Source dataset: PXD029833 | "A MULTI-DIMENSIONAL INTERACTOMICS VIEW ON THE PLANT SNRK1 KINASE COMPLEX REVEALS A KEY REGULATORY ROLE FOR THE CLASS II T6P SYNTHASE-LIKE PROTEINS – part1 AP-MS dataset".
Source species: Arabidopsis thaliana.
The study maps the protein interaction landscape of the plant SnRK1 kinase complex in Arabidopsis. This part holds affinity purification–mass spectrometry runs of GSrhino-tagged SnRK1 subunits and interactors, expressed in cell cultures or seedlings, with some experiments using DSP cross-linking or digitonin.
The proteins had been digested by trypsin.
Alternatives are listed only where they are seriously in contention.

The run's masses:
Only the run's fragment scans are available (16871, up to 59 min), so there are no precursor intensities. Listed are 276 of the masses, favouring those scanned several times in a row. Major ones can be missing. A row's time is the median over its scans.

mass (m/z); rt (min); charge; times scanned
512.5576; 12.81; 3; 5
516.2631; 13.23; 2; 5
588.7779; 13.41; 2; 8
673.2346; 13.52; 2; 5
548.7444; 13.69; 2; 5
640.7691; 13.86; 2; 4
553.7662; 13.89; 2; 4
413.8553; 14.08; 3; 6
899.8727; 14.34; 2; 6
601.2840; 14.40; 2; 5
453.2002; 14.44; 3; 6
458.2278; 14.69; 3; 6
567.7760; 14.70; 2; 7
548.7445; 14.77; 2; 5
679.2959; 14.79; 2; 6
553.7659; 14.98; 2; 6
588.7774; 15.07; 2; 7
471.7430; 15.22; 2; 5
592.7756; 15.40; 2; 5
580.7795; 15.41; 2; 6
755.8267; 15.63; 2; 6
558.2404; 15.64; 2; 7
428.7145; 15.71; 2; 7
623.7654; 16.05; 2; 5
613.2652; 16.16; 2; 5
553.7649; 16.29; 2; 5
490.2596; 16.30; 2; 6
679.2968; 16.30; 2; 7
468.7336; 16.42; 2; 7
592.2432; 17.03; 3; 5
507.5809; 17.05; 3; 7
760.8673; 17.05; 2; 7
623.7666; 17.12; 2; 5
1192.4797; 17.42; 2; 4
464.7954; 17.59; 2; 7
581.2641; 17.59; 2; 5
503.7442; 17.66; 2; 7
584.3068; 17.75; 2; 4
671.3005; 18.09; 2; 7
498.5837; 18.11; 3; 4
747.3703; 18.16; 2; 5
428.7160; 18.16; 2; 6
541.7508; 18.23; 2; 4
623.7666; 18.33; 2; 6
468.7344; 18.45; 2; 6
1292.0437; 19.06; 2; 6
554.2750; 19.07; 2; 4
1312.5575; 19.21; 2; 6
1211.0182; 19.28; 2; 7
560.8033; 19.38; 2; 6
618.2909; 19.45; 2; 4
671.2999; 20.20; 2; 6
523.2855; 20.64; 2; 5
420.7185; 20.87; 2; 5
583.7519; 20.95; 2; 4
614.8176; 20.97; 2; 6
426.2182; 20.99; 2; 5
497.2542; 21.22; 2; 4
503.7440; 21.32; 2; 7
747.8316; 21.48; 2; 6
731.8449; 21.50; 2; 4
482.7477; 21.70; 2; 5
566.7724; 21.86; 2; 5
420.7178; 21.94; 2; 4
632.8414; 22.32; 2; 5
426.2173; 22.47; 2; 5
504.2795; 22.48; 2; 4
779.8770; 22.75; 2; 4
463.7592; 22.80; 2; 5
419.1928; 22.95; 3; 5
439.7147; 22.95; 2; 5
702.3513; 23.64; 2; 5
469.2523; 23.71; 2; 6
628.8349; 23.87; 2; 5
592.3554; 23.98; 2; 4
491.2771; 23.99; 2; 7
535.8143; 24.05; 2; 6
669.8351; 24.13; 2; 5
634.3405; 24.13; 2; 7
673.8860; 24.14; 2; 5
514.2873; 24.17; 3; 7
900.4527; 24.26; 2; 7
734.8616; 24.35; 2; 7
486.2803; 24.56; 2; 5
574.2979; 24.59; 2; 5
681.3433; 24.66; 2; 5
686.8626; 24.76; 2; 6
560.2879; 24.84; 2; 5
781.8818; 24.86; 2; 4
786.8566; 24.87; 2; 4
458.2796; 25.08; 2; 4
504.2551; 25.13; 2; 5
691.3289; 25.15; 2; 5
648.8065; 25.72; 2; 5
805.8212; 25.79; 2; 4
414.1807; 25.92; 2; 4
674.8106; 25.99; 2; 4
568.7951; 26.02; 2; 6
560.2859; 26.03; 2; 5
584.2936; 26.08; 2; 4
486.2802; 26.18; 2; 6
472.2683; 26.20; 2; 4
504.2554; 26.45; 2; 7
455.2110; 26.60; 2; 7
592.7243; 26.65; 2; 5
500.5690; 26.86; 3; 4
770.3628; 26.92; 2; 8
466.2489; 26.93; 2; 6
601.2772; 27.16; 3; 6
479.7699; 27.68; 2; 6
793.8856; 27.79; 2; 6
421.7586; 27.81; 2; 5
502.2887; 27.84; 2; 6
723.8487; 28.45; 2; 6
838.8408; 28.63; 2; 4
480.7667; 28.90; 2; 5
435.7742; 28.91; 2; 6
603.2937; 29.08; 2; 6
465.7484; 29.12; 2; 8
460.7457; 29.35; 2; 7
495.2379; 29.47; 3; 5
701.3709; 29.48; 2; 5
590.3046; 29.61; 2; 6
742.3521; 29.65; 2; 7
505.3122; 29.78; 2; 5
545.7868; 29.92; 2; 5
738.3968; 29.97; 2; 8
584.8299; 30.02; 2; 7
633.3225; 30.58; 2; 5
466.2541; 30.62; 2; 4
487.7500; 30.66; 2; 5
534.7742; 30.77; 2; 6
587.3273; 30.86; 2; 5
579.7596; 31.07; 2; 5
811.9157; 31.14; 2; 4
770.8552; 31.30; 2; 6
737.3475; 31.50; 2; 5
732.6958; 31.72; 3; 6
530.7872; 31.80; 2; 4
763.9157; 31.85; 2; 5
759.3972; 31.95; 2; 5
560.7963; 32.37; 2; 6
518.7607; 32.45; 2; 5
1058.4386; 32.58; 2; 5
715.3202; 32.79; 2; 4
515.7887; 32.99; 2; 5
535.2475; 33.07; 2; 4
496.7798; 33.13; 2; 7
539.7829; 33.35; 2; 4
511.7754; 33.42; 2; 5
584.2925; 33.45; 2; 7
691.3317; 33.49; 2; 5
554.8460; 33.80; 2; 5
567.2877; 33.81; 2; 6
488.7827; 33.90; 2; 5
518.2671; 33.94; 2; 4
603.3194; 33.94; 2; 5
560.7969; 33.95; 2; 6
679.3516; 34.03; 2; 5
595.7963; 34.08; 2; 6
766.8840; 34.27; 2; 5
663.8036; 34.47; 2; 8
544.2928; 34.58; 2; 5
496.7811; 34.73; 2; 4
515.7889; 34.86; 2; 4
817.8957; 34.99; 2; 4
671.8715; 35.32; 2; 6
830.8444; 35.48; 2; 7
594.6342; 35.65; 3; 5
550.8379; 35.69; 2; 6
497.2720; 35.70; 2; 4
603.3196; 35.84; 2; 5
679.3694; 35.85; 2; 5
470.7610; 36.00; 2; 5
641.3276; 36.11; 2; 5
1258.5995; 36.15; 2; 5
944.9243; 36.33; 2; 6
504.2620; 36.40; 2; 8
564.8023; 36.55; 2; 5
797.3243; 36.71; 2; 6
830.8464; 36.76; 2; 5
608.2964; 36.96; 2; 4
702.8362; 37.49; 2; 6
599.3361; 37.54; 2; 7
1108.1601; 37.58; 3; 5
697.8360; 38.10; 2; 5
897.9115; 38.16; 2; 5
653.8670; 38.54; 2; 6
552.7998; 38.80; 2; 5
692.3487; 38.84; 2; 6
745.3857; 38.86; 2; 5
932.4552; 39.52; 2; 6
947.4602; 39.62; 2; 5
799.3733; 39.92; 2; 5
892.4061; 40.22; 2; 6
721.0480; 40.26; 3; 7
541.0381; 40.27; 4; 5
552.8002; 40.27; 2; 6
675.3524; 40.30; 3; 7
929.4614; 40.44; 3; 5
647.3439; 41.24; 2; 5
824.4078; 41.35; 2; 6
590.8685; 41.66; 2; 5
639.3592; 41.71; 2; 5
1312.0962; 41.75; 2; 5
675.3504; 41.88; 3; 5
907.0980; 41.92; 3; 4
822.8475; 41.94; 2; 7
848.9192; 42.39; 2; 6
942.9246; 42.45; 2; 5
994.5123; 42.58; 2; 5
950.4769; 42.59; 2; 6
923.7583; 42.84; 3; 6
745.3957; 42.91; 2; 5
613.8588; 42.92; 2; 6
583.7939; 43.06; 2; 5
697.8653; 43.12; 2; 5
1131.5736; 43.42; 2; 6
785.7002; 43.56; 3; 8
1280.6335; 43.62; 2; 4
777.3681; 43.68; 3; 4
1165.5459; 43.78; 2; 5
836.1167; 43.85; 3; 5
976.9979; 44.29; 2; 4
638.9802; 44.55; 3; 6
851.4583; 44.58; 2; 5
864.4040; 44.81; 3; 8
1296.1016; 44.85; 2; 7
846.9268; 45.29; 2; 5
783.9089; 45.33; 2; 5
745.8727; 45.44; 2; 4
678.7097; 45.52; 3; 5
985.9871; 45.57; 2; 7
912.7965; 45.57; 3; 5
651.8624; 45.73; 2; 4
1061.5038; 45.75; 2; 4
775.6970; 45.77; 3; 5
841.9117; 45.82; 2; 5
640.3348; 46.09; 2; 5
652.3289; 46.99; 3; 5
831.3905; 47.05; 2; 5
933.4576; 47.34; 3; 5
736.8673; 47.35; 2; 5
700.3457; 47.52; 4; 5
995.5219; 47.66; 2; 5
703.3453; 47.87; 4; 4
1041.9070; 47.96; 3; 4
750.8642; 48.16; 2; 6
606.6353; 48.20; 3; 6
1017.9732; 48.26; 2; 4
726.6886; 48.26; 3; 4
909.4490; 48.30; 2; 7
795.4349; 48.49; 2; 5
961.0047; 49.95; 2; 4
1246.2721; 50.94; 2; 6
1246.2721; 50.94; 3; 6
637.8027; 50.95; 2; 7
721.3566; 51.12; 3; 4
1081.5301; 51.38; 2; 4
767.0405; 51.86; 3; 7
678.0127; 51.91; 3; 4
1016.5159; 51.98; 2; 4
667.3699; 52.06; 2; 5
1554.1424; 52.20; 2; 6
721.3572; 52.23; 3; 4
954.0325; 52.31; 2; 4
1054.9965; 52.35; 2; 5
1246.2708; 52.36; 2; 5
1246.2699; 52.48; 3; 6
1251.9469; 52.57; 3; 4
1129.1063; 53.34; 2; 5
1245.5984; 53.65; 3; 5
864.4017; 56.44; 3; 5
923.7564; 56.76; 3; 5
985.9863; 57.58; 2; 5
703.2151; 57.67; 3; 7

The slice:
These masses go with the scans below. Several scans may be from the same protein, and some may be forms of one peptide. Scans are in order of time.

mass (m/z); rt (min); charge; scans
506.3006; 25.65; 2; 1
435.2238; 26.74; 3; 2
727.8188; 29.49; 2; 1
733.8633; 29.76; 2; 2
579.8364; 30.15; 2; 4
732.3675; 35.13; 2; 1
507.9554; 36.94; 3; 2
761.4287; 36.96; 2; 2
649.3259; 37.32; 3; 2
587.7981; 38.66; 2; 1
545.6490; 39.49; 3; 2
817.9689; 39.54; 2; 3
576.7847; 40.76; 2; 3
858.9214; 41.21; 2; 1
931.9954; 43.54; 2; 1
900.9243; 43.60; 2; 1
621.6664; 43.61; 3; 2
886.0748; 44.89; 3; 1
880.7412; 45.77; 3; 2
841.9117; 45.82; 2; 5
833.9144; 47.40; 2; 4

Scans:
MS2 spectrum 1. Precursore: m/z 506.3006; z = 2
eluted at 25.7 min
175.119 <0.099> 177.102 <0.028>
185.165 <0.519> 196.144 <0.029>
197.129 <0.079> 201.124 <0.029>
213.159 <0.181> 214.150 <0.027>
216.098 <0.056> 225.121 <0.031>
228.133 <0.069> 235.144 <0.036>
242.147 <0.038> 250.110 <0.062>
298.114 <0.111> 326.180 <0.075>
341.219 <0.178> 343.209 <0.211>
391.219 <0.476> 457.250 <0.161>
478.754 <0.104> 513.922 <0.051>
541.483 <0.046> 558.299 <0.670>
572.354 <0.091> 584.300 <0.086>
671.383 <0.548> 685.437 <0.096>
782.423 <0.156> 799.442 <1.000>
Ion assignments:
175.119 y1
343.209 y3
457.250 y4
558.299 y5
671.383 y6
799.442 y7
213.159 b2
341.219 b3
326.180 y3-NH3
782.423 y7-NH3
391.219 y7-H2O++
185.165 a2
216.098 int TN
228.133 int VQ
242.147 int QI
Likeliest peptide: LVQITNPAR
Match confidence: confident
Also possible: nothing close

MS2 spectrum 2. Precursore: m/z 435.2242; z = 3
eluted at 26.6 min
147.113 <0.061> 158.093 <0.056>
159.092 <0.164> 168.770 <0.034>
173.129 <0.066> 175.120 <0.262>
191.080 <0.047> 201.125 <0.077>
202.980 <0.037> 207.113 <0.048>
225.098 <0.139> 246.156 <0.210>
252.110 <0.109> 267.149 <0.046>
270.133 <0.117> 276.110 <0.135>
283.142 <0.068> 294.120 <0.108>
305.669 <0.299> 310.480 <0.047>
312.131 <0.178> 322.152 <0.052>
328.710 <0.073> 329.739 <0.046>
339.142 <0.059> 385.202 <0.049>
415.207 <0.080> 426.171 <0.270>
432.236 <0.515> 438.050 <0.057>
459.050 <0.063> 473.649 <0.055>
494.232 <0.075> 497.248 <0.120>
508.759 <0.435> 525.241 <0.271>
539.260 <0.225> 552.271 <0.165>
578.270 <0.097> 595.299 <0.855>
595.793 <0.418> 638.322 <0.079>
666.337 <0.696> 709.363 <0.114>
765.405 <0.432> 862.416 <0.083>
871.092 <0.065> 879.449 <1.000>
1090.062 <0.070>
Ion assignments:
175.120 y1
246.156 y2
432.236 y3
595.299 y4
666.337 y5
765.405 y6
879.449 y7
508.759 y8++
552.271 y9++
595.793 y10++
201.125 b2
539.260 b5
270.133 b5++
638.322 b6
709.363 b7
158.093 y1-NH3
415.207 y3-NH3
578.270 y4-NH3
862.416 y7-NH3
173.129 a2
225.098 int SH
252.110 int HN
294.120 int SSH-H2O
312.131 int SSH
339.142 int SHN
426.171 int SSHN
159.092 W immonium
Likeliest peptide: ISSHNVAYWAR
Match confidence: confident
Also possible: nothing close

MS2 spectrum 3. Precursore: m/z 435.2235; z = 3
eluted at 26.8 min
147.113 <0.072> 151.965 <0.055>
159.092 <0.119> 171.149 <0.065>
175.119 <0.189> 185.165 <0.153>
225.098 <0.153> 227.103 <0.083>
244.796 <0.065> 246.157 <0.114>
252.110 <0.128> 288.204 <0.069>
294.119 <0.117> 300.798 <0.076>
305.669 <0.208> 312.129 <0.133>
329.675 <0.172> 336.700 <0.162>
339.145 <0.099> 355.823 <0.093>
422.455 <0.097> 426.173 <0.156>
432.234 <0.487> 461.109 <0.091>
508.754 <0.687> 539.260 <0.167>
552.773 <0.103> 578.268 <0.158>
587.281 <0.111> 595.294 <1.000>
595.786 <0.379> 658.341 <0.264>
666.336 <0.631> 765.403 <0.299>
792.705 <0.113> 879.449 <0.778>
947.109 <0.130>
The same precursor as scan 2 and at about the same time. Shared peaks include that scan's y2, y3, y4, y5, y6, y7, y8++ and y10++.
Ion assignments:
175.119 y1
246.157 y2
432.234 y3
595.294 y4
666.336 y5
765.403 y6
879.449 y7
508.754 y8++
595.786 y10++
539.260 b5
578.268 y4-NH3
587.281 y10-NH3++
225.098 int SH
252.110 int HN
294.119 int SSH-H2O
312.129 int SSH
426.173 int SSHN
159.092 W immonium
Likeliest peptide: ISSHNVAYWAR
Match confidence: confident
Also possible: nothing close

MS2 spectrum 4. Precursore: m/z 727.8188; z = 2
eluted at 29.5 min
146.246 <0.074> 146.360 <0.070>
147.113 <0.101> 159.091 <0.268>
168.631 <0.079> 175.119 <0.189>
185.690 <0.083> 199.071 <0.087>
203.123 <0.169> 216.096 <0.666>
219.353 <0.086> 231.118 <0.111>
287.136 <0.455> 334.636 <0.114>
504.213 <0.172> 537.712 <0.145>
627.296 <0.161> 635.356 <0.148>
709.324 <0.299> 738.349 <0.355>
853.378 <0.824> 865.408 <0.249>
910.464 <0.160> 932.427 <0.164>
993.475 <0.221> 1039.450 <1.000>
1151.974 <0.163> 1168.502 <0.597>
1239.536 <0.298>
Ion assignments:
175.119 y1
738.349 y6
853.378 y7
1039.450 y8
1168.502 y9
1239.536 y10
216.096 b2
287.136 b3
199.071 b2-NH3
159.091 W immonium
Likeliest peptide: TNAEWDFNTNSR
Match confidence: confident
Also possible: nothing close

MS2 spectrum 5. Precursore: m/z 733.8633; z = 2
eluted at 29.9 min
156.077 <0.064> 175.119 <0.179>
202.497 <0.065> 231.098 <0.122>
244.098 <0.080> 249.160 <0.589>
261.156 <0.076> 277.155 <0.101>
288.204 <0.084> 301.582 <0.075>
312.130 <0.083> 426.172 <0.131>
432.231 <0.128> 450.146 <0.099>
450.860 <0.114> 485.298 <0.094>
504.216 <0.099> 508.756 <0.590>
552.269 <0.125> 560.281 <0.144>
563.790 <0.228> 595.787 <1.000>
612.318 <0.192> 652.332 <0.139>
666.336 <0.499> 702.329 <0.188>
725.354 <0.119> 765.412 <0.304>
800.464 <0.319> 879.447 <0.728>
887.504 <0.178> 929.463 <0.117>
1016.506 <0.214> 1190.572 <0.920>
Relative to scan 2, the neutral mass is about 163.06 Da heavier. Shared peaks include that scan's y1, y3, y5, y6, y7, y8++, y9++ and y10++. Shifted by that mass: that scan's b5 to 702.329 (b6 here).
Ion assignments:
175.119 y1
432.231 y3
666.336 y5
765.412 y6
879.447 y7
1016.506 y8
508.756 y8++
552.269 y9++
1190.572 y10
595.787 y10++
652.332 y11++
277.155 b2
702.329 b6
249.160 a2
725.354 precursor-NH3++
312.130 int SSH
426.172 int SSHN
Likeliest peptide: YISSHNVAYWAR
Match confidence: confident
Also possible: nothing close

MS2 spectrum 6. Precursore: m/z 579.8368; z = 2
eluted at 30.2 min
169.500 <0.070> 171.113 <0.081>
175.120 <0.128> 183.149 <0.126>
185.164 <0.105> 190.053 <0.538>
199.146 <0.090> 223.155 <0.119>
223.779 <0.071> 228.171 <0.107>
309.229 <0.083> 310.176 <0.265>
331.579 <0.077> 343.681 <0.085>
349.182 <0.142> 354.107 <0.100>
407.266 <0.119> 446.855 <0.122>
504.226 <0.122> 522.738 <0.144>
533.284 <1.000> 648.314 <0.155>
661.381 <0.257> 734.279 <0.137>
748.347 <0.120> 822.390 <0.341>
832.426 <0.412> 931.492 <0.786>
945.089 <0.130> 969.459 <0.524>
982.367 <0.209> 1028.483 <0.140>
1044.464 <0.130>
Ion assignments:
175.120 y1
533.284 y4
648.314 y5
832.426 y7
931.492 y8
228.171 b2
309.229 b3-H2O
Likeliest peptide: KVVALDPNFR
Match confidence: confident
Also possible: nothing close

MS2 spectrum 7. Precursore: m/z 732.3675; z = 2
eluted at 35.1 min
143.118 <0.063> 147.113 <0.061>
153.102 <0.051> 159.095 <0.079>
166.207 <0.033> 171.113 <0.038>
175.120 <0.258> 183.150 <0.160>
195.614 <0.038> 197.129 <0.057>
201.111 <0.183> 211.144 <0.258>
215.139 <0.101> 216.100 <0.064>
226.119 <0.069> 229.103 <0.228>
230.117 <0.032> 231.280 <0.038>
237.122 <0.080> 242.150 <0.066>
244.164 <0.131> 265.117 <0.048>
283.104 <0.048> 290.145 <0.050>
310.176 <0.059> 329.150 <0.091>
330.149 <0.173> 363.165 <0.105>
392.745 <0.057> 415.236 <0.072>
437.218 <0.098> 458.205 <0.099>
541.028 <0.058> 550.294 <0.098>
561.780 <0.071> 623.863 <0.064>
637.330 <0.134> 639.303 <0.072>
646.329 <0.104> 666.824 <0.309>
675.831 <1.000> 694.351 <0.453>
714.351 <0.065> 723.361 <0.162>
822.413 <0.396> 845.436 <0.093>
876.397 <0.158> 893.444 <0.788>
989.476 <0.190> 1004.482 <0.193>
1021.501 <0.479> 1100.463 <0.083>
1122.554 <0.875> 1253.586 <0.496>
Ion assignments:
175.120 y1
290.145 y2
437.218 y3
550.294 y4
637.330 y5
694.351 y6
822.413 y7
893.444 y8
1021.501 y9
1122.554 y10
561.780 y10++
1253.586 y11
675.831 y12++
211.144 b2
1004.482 y9-NH3
666.824 y12-H2O++
183.150 a2
723.361 precursor-H2O++
330.149 int PMT
458.205 int PMTQ
Likeliest peptide: LPMTQAQGSLFDR
Match confidence: confident
Also possible: nothing close

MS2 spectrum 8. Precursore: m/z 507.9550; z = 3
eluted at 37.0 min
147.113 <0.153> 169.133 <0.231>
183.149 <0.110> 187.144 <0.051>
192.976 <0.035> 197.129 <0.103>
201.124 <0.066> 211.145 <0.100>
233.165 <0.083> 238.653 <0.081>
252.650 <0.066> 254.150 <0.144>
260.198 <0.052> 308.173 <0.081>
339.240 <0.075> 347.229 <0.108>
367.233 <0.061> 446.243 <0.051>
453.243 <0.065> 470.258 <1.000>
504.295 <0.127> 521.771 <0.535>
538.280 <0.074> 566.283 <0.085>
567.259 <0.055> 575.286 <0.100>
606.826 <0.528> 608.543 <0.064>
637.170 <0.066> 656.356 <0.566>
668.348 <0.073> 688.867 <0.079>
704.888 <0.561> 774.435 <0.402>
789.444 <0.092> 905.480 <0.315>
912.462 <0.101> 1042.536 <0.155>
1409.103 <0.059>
Ion assignments:
147.113 y1
260.198 y2
347.229 y3
774.435 y7
905.480 y8
453.243 y8++
1042.536 y9
521.771 y9++
606.826 y11++
656.356 y12++
704.888 y13++
470.258 y13+++
211.145 b2
367.233 b4
183.149 a2
339.240 a4
169.133 int PV-CO
197.129 int PV
201.124 int SI
254.150 int PVG
308.173 int GIH
504.295 int PVGIH
Likeliest peptide: LPVGIHMGQIESIK
Match confidence: confident
Also possible: nothing close

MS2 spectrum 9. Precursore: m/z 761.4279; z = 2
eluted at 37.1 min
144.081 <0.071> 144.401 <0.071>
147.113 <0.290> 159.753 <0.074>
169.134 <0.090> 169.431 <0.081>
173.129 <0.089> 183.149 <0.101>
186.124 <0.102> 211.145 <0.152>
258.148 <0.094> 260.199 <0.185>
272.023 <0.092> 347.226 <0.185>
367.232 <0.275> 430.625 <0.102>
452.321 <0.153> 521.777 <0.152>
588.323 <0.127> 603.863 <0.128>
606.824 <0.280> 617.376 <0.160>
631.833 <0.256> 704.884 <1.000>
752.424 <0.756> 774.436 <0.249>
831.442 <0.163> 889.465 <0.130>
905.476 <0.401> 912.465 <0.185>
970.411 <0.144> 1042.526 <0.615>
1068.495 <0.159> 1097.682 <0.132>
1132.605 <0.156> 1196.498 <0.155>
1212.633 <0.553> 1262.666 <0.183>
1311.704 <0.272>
The same neutral mass as scan 8, in a different charge state and at about the same time. The peaks in common include scan 8's y2, y3, y7, y8, y9, y9++, y11++ and y13++.
Ion assignments:
147.113 y1
260.199 y2
347.226 y3
774.436 y7
905.476 y8
1042.526 y9
521.777 y9++
1212.633 y11
606.824 y11++
1311.704 y12
704.884 y13++
211.145 b2
367.232 b4
617.376 b6
588.323 b11++
1262.666 b12
631.833 b12++
183.149 a2
752.424 precursor-H2O++
Likeliest peptide: LPVGIHMGQIESIK
Match confidence: confident
Also possible: nothing close

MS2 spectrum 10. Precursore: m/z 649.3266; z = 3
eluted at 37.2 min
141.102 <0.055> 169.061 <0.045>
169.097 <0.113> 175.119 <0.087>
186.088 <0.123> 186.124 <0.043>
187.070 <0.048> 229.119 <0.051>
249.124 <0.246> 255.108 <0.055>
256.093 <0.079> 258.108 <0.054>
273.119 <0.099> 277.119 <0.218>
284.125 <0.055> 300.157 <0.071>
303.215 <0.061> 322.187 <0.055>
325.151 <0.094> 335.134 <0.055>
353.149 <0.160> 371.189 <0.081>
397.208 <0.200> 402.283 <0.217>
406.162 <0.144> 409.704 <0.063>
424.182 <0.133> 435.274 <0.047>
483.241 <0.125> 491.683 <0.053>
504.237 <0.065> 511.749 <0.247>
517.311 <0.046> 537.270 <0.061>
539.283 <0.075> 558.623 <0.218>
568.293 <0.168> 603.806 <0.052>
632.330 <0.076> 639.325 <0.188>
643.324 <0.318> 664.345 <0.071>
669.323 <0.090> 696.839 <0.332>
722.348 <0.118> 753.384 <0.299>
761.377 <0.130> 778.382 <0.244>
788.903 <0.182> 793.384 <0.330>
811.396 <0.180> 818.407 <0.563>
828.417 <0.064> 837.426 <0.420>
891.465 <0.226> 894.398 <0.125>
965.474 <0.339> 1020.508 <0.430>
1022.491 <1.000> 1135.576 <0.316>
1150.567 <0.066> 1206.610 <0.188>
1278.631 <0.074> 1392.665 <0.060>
Ion assignments:
303.215 y2
402.283 y3
517.311 y4
632.330 y5
761.377 y6
818.407 y7
409.704 y7++
965.474 y8
483.241 y8++
1022.491 y9
511.749 y9++
1135.576 y10
568.293 y10++
1206.610 y11
603.806 y11++
639.325 y12++
1392.665 y13
696.839 y13++
753.384 y14++
788.903 y15++
837.426 y16++
558.623 y16+++
186.088 b2
273.119 b3
669.323 b7
811.396 b9
828.417 y16-H2O++
169.061 b2-NH3
255.108 b3-H2O
256.093 b3-NH3
353.149 b4-NH3
424.182 b5-NH3
537.270 b6-NH3
722.348 b8-H2O
793.384 b9-H2O
643.324 precursor-H2O+++
141.102 int PA-CO
169.097 int PA
187.070 int DA
229.119 int LD
258.108 int DAA
300.157 int ALD
397.208 int PALD
539.283 int PALDAA
Likeliest peptide: QGSPALDAALGFGEDDVRK
Match confidence: confident
Also possible: nothing close
Further peaks fit a co-eluting peptide: FEELNNDLFR, charge 2, m/z 648.81; its peaks: y1 175.119, b2 277.119, y2 322.187, b3 406.162, y3 435.274, y5 664.345, y6 778.382, y7 891.465, y8 1020.508

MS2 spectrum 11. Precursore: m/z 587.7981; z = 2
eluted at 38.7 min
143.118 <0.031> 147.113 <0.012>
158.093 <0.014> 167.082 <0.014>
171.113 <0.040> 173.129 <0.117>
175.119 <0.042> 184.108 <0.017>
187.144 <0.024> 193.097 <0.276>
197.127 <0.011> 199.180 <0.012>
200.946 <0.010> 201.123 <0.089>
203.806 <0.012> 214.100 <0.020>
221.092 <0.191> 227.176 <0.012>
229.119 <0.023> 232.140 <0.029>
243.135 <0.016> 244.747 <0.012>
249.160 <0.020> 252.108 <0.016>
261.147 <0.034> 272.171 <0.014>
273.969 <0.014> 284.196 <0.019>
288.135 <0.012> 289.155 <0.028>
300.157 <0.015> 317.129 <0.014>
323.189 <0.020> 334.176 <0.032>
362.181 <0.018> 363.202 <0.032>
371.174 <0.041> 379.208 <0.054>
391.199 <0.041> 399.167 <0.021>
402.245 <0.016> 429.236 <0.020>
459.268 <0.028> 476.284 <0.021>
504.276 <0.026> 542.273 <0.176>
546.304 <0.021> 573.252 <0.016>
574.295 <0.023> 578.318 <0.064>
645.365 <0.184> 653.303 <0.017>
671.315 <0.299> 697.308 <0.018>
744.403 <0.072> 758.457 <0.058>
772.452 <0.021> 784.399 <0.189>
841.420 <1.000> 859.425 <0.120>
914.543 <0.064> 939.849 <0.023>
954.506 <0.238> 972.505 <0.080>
Ion assignments:
175.119 y1
232.140 y2
379.208 y3
542.273 y4
671.315 y5
784.399 y6
841.420 y7
954.506 y8
221.092 b2
334.176 b3
391.199 b4
504.276 b5
158.093 y1-NH3
362.181 y3-NH3
653.303 y5-H2O
193.097 a2
363.202 a4
476.284 a5
143.118 int IG-CO
171.113 int IG
243.135 int LE
284.196 int IGL
300.157 int GLE
Likeliest peptide: GYIGLEYFGR
Match confidence: confident
Also possible: nothing close

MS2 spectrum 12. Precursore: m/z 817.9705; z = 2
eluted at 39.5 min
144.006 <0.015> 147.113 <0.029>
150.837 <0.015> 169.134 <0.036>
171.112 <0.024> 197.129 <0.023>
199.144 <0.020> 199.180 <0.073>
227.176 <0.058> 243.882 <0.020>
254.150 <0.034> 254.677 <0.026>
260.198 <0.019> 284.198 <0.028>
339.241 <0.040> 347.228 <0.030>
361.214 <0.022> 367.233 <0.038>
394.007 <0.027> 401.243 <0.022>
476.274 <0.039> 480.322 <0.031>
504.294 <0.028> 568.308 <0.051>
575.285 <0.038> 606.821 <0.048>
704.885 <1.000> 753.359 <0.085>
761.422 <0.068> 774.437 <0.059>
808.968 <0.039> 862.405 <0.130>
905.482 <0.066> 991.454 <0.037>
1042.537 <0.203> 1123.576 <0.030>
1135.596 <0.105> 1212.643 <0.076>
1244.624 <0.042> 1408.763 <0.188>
Against scan 8, the neutral mass is about 113.08 Da heavier. Shared peaks include that scan's y1, y2, y3, y7, y8, y9, y11++ and y13++. Shifted by that mass: scan 8's b4 to 480.322 (b5 here).
Ion assignments:
147.113 y1
260.198 y2
347.228 y3
476.274 y4
774.437 y7
905.482 y8
1042.537 y9
1212.643 y11
606.821 y11++
1408.763 y13
704.885 y13++
761.422 y14++
227.176 b2
480.322 b5
199.180 a2
808.968 precursor-H2O++
169.134 int PV-CO
171.112 int GI
197.129 int PV
254.150 int PVG
367.233 int LPVG
504.294 int PVGIH
Likeliest peptide: ILPVGIHMGQIESIK
Match confidence: confident
Also possible: nothing close

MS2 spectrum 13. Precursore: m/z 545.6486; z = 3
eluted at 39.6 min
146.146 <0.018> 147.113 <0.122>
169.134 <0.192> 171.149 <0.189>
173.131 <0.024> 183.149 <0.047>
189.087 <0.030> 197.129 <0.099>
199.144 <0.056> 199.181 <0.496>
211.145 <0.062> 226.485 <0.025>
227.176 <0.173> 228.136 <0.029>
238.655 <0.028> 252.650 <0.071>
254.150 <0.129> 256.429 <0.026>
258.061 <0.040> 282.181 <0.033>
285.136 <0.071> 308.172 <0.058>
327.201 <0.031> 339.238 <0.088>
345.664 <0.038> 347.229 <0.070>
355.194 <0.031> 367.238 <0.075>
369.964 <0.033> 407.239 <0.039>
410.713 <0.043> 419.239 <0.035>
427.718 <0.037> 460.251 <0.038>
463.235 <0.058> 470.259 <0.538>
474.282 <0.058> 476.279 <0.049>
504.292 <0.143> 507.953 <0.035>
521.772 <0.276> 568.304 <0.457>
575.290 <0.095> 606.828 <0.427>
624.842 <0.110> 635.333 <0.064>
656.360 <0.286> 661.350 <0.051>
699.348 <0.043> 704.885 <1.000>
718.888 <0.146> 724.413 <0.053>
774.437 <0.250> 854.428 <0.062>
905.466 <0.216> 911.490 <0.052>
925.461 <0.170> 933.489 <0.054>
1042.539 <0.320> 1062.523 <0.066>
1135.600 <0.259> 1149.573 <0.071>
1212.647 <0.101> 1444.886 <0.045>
Same neutral mass as scan 12, at another charge and at about the same time. The peaks in common include that scan's b2, y1, y3, y7, y9, y11, y11++ and y13++.
Ion assignments:
147.113 y1
347.229 y3
774.437 y7
1042.539 y9
521.772 y9++
1212.647 y11
606.828 y11++
656.360 y12++
704.885 y13++
470.259 y13+++
507.953 y14+++
227.176 b2
199.181 a2
169.134 int PV-CO
183.149 int LP-CO
197.129 int PV
211.145 int LP
254.150 int PVG
308.172 int GIH
367.238 int LPVG
407.239 int VGIH
504.292 int PVGIH
635.333 int PVGIHM
Likeliest peptide: ILPVGIHMGQIESIK
Match confidence: confident
Also possible: nothing close

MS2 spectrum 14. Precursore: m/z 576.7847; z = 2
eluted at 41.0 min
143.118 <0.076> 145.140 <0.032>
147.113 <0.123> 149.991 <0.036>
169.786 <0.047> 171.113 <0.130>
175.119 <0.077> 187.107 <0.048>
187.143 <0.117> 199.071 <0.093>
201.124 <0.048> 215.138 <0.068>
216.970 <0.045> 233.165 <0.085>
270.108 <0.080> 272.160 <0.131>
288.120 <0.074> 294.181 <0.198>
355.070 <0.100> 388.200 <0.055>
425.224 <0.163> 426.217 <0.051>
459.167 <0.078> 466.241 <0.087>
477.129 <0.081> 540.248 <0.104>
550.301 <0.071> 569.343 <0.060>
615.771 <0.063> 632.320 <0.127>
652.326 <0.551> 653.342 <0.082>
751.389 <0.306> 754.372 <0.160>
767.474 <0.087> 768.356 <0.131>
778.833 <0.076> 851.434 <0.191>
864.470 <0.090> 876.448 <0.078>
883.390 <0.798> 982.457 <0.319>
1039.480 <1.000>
Ion assignments:
147.113 y1
294.181 y2
425.224 y3
540.248 y4
653.342 y5
768.356 y6
883.390 y7
982.457 y8
1039.480 y9
171.113 b2
143.118 a2
Likeliest peptide: LGVDDLDMFK
Match confidence: confident
Also possible: nothing close

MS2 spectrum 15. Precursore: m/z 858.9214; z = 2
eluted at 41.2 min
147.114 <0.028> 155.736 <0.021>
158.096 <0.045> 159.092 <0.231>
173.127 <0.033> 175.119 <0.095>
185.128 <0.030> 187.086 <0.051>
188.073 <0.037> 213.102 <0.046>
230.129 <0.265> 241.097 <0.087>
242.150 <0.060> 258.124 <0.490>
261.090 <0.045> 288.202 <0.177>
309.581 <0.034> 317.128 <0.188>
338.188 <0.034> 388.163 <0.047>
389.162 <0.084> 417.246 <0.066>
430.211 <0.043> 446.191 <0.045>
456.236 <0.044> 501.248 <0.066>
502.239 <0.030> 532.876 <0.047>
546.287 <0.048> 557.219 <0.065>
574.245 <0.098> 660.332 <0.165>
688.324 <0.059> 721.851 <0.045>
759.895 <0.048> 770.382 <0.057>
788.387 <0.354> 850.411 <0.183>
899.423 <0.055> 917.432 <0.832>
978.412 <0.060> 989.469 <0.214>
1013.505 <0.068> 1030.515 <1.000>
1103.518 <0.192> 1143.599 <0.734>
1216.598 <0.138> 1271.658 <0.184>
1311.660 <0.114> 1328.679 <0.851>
Ion assignments:
175.119 y1
288.202 y2
417.246 y3
546.287 y4
660.332 y5
788.387 y6
917.432 y7
1030.515 y8
1143.599 y9
1271.658 y10
1328.679 y11
258.124 b2
389.162 b3
446.191 b4
574.245 b5
770.382 y6-H2O
899.423 y7-H2O
1311.660 y11-NH3
721.851 y12-NH3++
557.219 b5-NH3
230.129 a2
850.411 precursor-NH3++
242.150 int QL
317.128 int MGQ
388.163 int AMGQ
430.211 int MGQL
159.092 W immonium
Likeliest peptide: WAMGQLLEQNEELR
Match confidence: confident
Also possible: nothing close

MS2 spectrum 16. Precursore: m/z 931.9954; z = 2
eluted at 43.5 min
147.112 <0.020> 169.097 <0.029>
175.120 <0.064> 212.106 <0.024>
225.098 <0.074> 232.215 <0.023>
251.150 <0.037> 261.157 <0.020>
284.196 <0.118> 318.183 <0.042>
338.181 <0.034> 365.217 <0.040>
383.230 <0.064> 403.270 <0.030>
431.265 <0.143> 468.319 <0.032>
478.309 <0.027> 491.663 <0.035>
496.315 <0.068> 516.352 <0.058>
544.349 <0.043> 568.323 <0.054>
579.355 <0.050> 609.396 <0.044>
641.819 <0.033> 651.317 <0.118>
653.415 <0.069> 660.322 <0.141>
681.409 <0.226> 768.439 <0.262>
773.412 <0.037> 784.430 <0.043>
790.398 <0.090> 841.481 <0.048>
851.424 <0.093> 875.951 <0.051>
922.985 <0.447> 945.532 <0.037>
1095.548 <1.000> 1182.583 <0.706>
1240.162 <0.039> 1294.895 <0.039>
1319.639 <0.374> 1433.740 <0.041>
Ion assignments:
175.120 y1
338.181 y2
851.424 y7
1095.548 y9
1182.583 y10
1319.639 y11
660.322 y11++
790.398 y13++
284.196 b3
431.265 b4
544.349 b5
681.409 b6
768.439 b7
651.317 y11-H2O++
403.270 a4
516.352 a5
653.415 a6
922.985 precursor-H2O++
225.098 int HS
251.150 int LH
318.183 int GIF
Likeliest peptide: LGIFLHSPFPSSEIYR
Match confidence: confident
Also possible: nothing close

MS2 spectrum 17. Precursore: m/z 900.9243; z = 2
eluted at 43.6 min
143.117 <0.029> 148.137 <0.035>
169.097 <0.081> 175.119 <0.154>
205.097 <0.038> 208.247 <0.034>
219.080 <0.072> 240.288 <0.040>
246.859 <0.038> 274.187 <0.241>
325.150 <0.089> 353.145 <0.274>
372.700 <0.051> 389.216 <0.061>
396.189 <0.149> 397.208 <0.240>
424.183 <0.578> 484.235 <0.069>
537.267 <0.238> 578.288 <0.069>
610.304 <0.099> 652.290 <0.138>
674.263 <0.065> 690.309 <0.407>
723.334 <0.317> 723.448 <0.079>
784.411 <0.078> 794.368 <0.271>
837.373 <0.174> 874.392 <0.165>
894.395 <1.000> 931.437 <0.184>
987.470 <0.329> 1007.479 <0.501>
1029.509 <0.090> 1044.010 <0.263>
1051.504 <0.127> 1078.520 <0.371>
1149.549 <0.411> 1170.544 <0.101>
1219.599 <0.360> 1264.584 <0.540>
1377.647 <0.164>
Ion assignments:
175.119 y1
274.187 y2
389.216 y3
690.309 y6
837.373 y7
894.395 y8
1007.479 y9
1078.520 y10
1149.549 y11
1264.584 y12
1377.647 y13
353.145 b4
424.183 b5
537.267 b6
652.290 b7
723.334 b8
794.368 b9
325.150 a4
396.189 a5
169.097 int PA
205.097 int GF
397.208 int PALD
Likeliest peptide: [Gln->pyro-Glu]-QGSPALDAALGFGEDDVR
Match confidence: confident
Also possible: nothing close

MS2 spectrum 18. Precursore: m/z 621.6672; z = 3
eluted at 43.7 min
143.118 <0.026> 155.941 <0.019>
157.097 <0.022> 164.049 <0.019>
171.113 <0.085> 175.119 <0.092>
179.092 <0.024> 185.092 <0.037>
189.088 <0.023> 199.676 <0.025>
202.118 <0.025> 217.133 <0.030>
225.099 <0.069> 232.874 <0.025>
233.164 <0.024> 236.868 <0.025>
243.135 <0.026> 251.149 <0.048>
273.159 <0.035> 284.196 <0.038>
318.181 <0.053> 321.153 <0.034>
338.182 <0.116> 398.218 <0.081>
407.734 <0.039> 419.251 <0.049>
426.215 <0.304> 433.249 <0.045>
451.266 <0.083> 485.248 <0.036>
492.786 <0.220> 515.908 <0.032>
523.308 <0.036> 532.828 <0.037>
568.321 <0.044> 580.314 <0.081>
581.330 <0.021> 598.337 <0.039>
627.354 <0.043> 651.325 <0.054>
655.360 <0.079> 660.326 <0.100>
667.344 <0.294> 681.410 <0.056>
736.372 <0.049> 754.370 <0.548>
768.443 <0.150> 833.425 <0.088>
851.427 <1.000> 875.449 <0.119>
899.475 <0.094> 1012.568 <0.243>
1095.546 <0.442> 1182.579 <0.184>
The same neutral mass as scan 16, in a different charge state and at about the same time. Shared peaks include that scan's b6, b7, y1, y2, y7, y9, y10 and y11++.
Ion assignments:
175.119 y1
338.182 y2
451.266 y3
580.314 y4
667.344 y5
754.370 y6
851.427 y7
426.215 y7++
1095.546 y9
1182.579 y10
660.326 y11++
875.449 y15++
171.113 b2
284.196 b3
681.410 b6
768.443 b7
433.249 b8++
1012.568 b9
321.153 y2-NH3
736.372 y6-H2O
833.425 y7-H2O
651.325 y11-H2O++
143.118 a2
157.097 int SP-CO
185.092 int SP
225.099 int HS
243.135 int EI
251.149 int LH
318.181 int GIF
398.218 int FLH
485.248 int FLHS
Likeliest peptide: LGIFLHSPFPSSEIYR
Match confidence: confident
Also possible: nothing close

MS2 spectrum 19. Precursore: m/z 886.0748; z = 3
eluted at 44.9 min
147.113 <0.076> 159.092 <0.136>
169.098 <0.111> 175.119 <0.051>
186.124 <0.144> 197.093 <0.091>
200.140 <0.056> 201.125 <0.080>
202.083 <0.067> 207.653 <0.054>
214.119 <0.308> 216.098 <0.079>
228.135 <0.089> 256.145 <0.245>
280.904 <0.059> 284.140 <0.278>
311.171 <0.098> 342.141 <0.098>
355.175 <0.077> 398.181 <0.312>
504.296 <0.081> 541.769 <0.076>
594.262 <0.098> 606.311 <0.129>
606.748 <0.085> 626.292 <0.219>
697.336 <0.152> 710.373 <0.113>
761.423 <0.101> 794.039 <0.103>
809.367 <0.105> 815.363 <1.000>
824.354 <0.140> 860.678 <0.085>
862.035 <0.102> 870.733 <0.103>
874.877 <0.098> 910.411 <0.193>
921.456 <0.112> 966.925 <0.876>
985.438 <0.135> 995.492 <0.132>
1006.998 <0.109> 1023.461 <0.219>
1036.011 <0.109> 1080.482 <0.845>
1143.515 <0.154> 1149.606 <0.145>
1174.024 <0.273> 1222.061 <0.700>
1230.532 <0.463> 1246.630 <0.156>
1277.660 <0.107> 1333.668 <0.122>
Ion assignments:
147.113 y1
606.311 y5
985.438 y8
1143.515 y10
1230.532 y11
824.354 y15++
966.925 y18++
1023.461 y19++
1080.482 y20++
1222.061 y22++
214.119 b2
311.171 b3
815.363 y15-H2O++
197.093 b2-NH3
594.262 b5-NH3
186.124 a2
200.140 int NI-CO
201.125 int VT
216.098 int TN
228.135 int NI
256.145 int PW-CO
284.140 int PW
398.181 int NPW
626.292 int PWNID
697.336 int PWNIDA
159.092 W immonium
Likeliest peptide: VNPWNIDAVTNAMSSAMTM[Oxidation]SDKEK
Match confidence: possible
Also possible: VNPWNIDAVTNAMSSAM[Oxidation]TMSDKEK - possible
Positional isomers that this scan does not fully resolve.

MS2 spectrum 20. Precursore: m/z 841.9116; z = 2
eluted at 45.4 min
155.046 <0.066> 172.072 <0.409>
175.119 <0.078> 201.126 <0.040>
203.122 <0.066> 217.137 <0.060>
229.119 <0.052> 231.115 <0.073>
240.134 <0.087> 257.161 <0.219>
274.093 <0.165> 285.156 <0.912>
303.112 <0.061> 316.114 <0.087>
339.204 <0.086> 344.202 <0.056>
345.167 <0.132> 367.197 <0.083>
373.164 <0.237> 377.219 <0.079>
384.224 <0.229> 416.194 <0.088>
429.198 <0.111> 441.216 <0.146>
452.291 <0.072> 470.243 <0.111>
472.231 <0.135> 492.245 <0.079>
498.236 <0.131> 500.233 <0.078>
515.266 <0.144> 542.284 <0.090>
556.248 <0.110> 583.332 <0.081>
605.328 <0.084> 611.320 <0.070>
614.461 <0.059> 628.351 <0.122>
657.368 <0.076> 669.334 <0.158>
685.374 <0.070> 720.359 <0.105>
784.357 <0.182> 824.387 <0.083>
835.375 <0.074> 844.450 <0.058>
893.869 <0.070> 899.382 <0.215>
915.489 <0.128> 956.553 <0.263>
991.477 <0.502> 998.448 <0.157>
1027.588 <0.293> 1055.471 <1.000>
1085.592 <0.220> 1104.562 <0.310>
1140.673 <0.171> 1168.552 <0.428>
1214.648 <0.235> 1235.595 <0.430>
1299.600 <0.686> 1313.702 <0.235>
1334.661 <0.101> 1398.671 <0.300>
Ion assignments:
441.216 y3
556.248 y4
669.334 y5
784.357 y6
899.382 y7
998.448 y8
1055.471 y9
1168.552 y10
1299.600 y11
1398.671 y12
172.072 b2
285.156 b3
384.224 b4
515.266 b5
628.351 b6
685.374 b7
377.219 y3-CH4SO
492.245 y4-CH4SO
605.328 y5-CH4SO
720.359 y6-CH4SO
991.477 y9-CH4SO
1104.562 y10-CH4SO
1235.595 y11-CH4SO
1334.661 y12-CH4SO
155.046 b2-NH3
367.197 b4-NH3
498.236 b5-NH3
611.320 b6-NH3
257.161 a3
201.126 int DL-CO
203.122 int VM-CO
229.119 int DL
231.115 int VM
344.202 int IVM
Likeliest peptide: GNIVMLGVDDLDM[Oxidation]FK
Match confidence: confident
Also possible: nothing close

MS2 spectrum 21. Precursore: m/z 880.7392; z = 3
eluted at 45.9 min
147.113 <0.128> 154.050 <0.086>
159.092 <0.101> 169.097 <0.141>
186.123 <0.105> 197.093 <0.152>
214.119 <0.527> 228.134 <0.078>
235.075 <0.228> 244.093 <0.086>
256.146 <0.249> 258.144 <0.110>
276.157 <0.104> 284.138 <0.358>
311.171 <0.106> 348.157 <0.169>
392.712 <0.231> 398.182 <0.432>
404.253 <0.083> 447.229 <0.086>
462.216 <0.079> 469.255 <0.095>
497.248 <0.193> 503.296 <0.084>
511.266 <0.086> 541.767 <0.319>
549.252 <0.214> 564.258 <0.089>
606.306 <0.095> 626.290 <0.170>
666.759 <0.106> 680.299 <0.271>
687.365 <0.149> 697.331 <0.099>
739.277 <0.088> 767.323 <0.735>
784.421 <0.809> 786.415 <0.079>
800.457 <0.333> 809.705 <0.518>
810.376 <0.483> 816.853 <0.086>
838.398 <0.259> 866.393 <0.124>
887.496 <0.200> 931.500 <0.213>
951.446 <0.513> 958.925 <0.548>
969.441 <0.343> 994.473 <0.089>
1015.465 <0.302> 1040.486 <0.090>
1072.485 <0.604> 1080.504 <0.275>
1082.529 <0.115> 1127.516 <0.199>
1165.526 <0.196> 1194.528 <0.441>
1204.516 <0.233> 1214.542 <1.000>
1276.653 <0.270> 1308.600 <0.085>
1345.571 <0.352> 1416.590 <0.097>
Ion assignments:
147.113 y1
276.157 y2
404.253 y3
606.306 y5
838.398 y7
969.441 y8
1040.486 y9
1127.516 y10
564.258 y10++
1214.542 y11
1345.571 y12
958.925 y18++
1015.465 y19++
1072.485 y20++
1165.526 y21++
809.705 y22+++
214.119 b2
311.171 b3
497.248 b4
258.144 y2-H2O
197.093 b2-NH3
186.123 a2
469.255 a4
398.182 int NPW
511.266 int PWNI
626.290 int PWNID
697.331 int PWNIDA
159.092 W immonium
Likeliest peptide: VNPWNIDAVTNAMSSAMTMSDKEK
Match confidence: confident
Also possible: nothing close

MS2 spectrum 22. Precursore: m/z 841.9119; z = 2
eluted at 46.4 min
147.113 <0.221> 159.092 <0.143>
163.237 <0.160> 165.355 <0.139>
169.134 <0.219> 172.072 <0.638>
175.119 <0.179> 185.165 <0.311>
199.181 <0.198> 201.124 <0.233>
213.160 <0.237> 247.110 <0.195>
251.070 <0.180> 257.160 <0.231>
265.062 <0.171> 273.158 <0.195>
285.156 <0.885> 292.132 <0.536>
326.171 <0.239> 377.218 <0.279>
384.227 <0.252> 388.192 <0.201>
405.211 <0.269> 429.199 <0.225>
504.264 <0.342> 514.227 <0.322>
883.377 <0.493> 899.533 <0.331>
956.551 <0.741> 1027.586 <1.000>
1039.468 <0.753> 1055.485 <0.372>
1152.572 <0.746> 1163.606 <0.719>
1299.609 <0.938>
Same precursor as scan 20. A modification may sit on another residue here, which would move the fragments between the two sites. Recurring here: that scan's b2, b3, b4 and y11.
Ion assignments:
147.113 y1
883.377 y7
1039.468 y9
1152.572 y10
1299.609 y11
172.072 b2
285.156 b3
384.227 b4
514.227 b5-NH3
257.160 a3
185.165 int IV-CO
213.160 int IV
247.110 int VM[Oxidation]
Likeliest peptide: GNIVM[Oxidation]LGVDDLDMFK
Match confidence: confident
Also possible: nothing close

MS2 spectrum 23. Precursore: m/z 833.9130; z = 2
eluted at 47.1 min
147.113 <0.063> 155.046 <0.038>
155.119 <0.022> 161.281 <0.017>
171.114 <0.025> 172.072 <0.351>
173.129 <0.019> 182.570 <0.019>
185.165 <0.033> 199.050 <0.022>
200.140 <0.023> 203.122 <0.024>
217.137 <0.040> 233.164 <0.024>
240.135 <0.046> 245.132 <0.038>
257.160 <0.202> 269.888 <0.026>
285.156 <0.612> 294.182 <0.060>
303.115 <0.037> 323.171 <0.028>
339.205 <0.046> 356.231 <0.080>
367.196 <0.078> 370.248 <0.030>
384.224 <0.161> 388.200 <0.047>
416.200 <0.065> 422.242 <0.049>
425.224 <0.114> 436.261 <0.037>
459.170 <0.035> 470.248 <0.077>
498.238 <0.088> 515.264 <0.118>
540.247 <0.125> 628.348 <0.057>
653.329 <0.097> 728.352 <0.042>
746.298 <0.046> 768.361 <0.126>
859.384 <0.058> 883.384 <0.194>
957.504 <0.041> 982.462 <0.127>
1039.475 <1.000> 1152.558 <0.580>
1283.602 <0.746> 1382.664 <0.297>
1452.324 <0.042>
Compared with scan 20, the neutral mass is about 16.00 Da lighter. Shared peaks include that scan's b2, b3, b4, b5 and b6. Shifted by that mass: that scan's y3 to 425.224, y4 to 540.247, y5 to 653.329, y6 to 768.361, y7 to 883.384.
Ion assignments:
147.113 y1
294.182 y2
425.224 y3
540.247 y4
653.329 y5
768.361 y6
883.384 y7
982.462 y8
1039.475 y9
1152.558 y10
1283.602 y11
1382.664 y12
172.072 b2
285.156 b3
384.224 b4
515.264 b5
628.348 b6
155.046 b2-NH3
367.196 b4-NH3
498.238 b5-NH3
257.160 a3
356.231 a4
171.114 int LG
217.137 int ML-CO
245.132 int ML
459.170 int DDLD
Likeliest peptide: GNIVMLGVDDLDMFK
Match confidence: confident
Also possible: nothing close

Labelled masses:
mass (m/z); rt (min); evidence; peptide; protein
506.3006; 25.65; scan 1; LVQITNPAR; TPS11
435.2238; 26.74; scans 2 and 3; ISSHNVAYWAR; TPS11
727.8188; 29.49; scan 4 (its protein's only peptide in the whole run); TNAEWDFNTNSR; CARA (rests on one peptide)
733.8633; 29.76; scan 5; YISSHNVAYWAR; TPS11
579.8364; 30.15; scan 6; KVVALDPNFR; TPS11
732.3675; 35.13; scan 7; LPMTQAQGSLFDR; TPS11
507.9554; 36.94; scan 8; LPVGIHMGQIESIK; TPS11
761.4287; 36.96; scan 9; LPVGIHMGQIESIK; TPS11
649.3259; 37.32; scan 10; QGSPALDAALGFGEDDVRK; TPS11
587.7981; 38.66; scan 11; GYIGLEYFGR; TPS11
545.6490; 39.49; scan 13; ILPVGIHMGQIESIK; TPS11
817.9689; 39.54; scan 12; ILPVGIHMGQIESIK; TPS11
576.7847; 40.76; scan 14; LGVDDLDMFK; TPS11
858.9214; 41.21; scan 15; WAMGQLLEQNEELR; TPS11
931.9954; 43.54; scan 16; LGIFLHSPFPSSEIYR; TPS11
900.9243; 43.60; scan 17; [Gln->pyro-Glu]-QGSPALDAALGFGEDDVR; TPS11
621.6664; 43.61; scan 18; LGIFLHSPFPSSEIYR; TPS11
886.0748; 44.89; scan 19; VNPWNIDAVTNAMSSAMTM[Oxidation]SDKEK (site uncertain); TPS11
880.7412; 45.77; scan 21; VNPWNIDAVTNAMSSAMTMSDKEK; TPS11
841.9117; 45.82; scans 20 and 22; GNIVMLGVDDLDM[Oxidation]FK; TPS11
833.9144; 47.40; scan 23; GNIVMLGVDDLDMFK; TPS11

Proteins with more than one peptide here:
- Scans 1, 2, 3, 5, 6, 7, 8, 9, 10, 11, 12, 13, 14, 15, 16, 17, 18, 19, 20, 21, 22 and 23: 15 peptides of Probable alpha,alpha-trehalose-phosphate synthase [UDP-forming] 11 (TPS11, Q9ZV48). These scans cover residues 153-165, 216-231, 277-286, 292-306, 324-338, 345-358, 363-371, 447-465, 486-509, 519-530 and 558-567 of its 862 residues.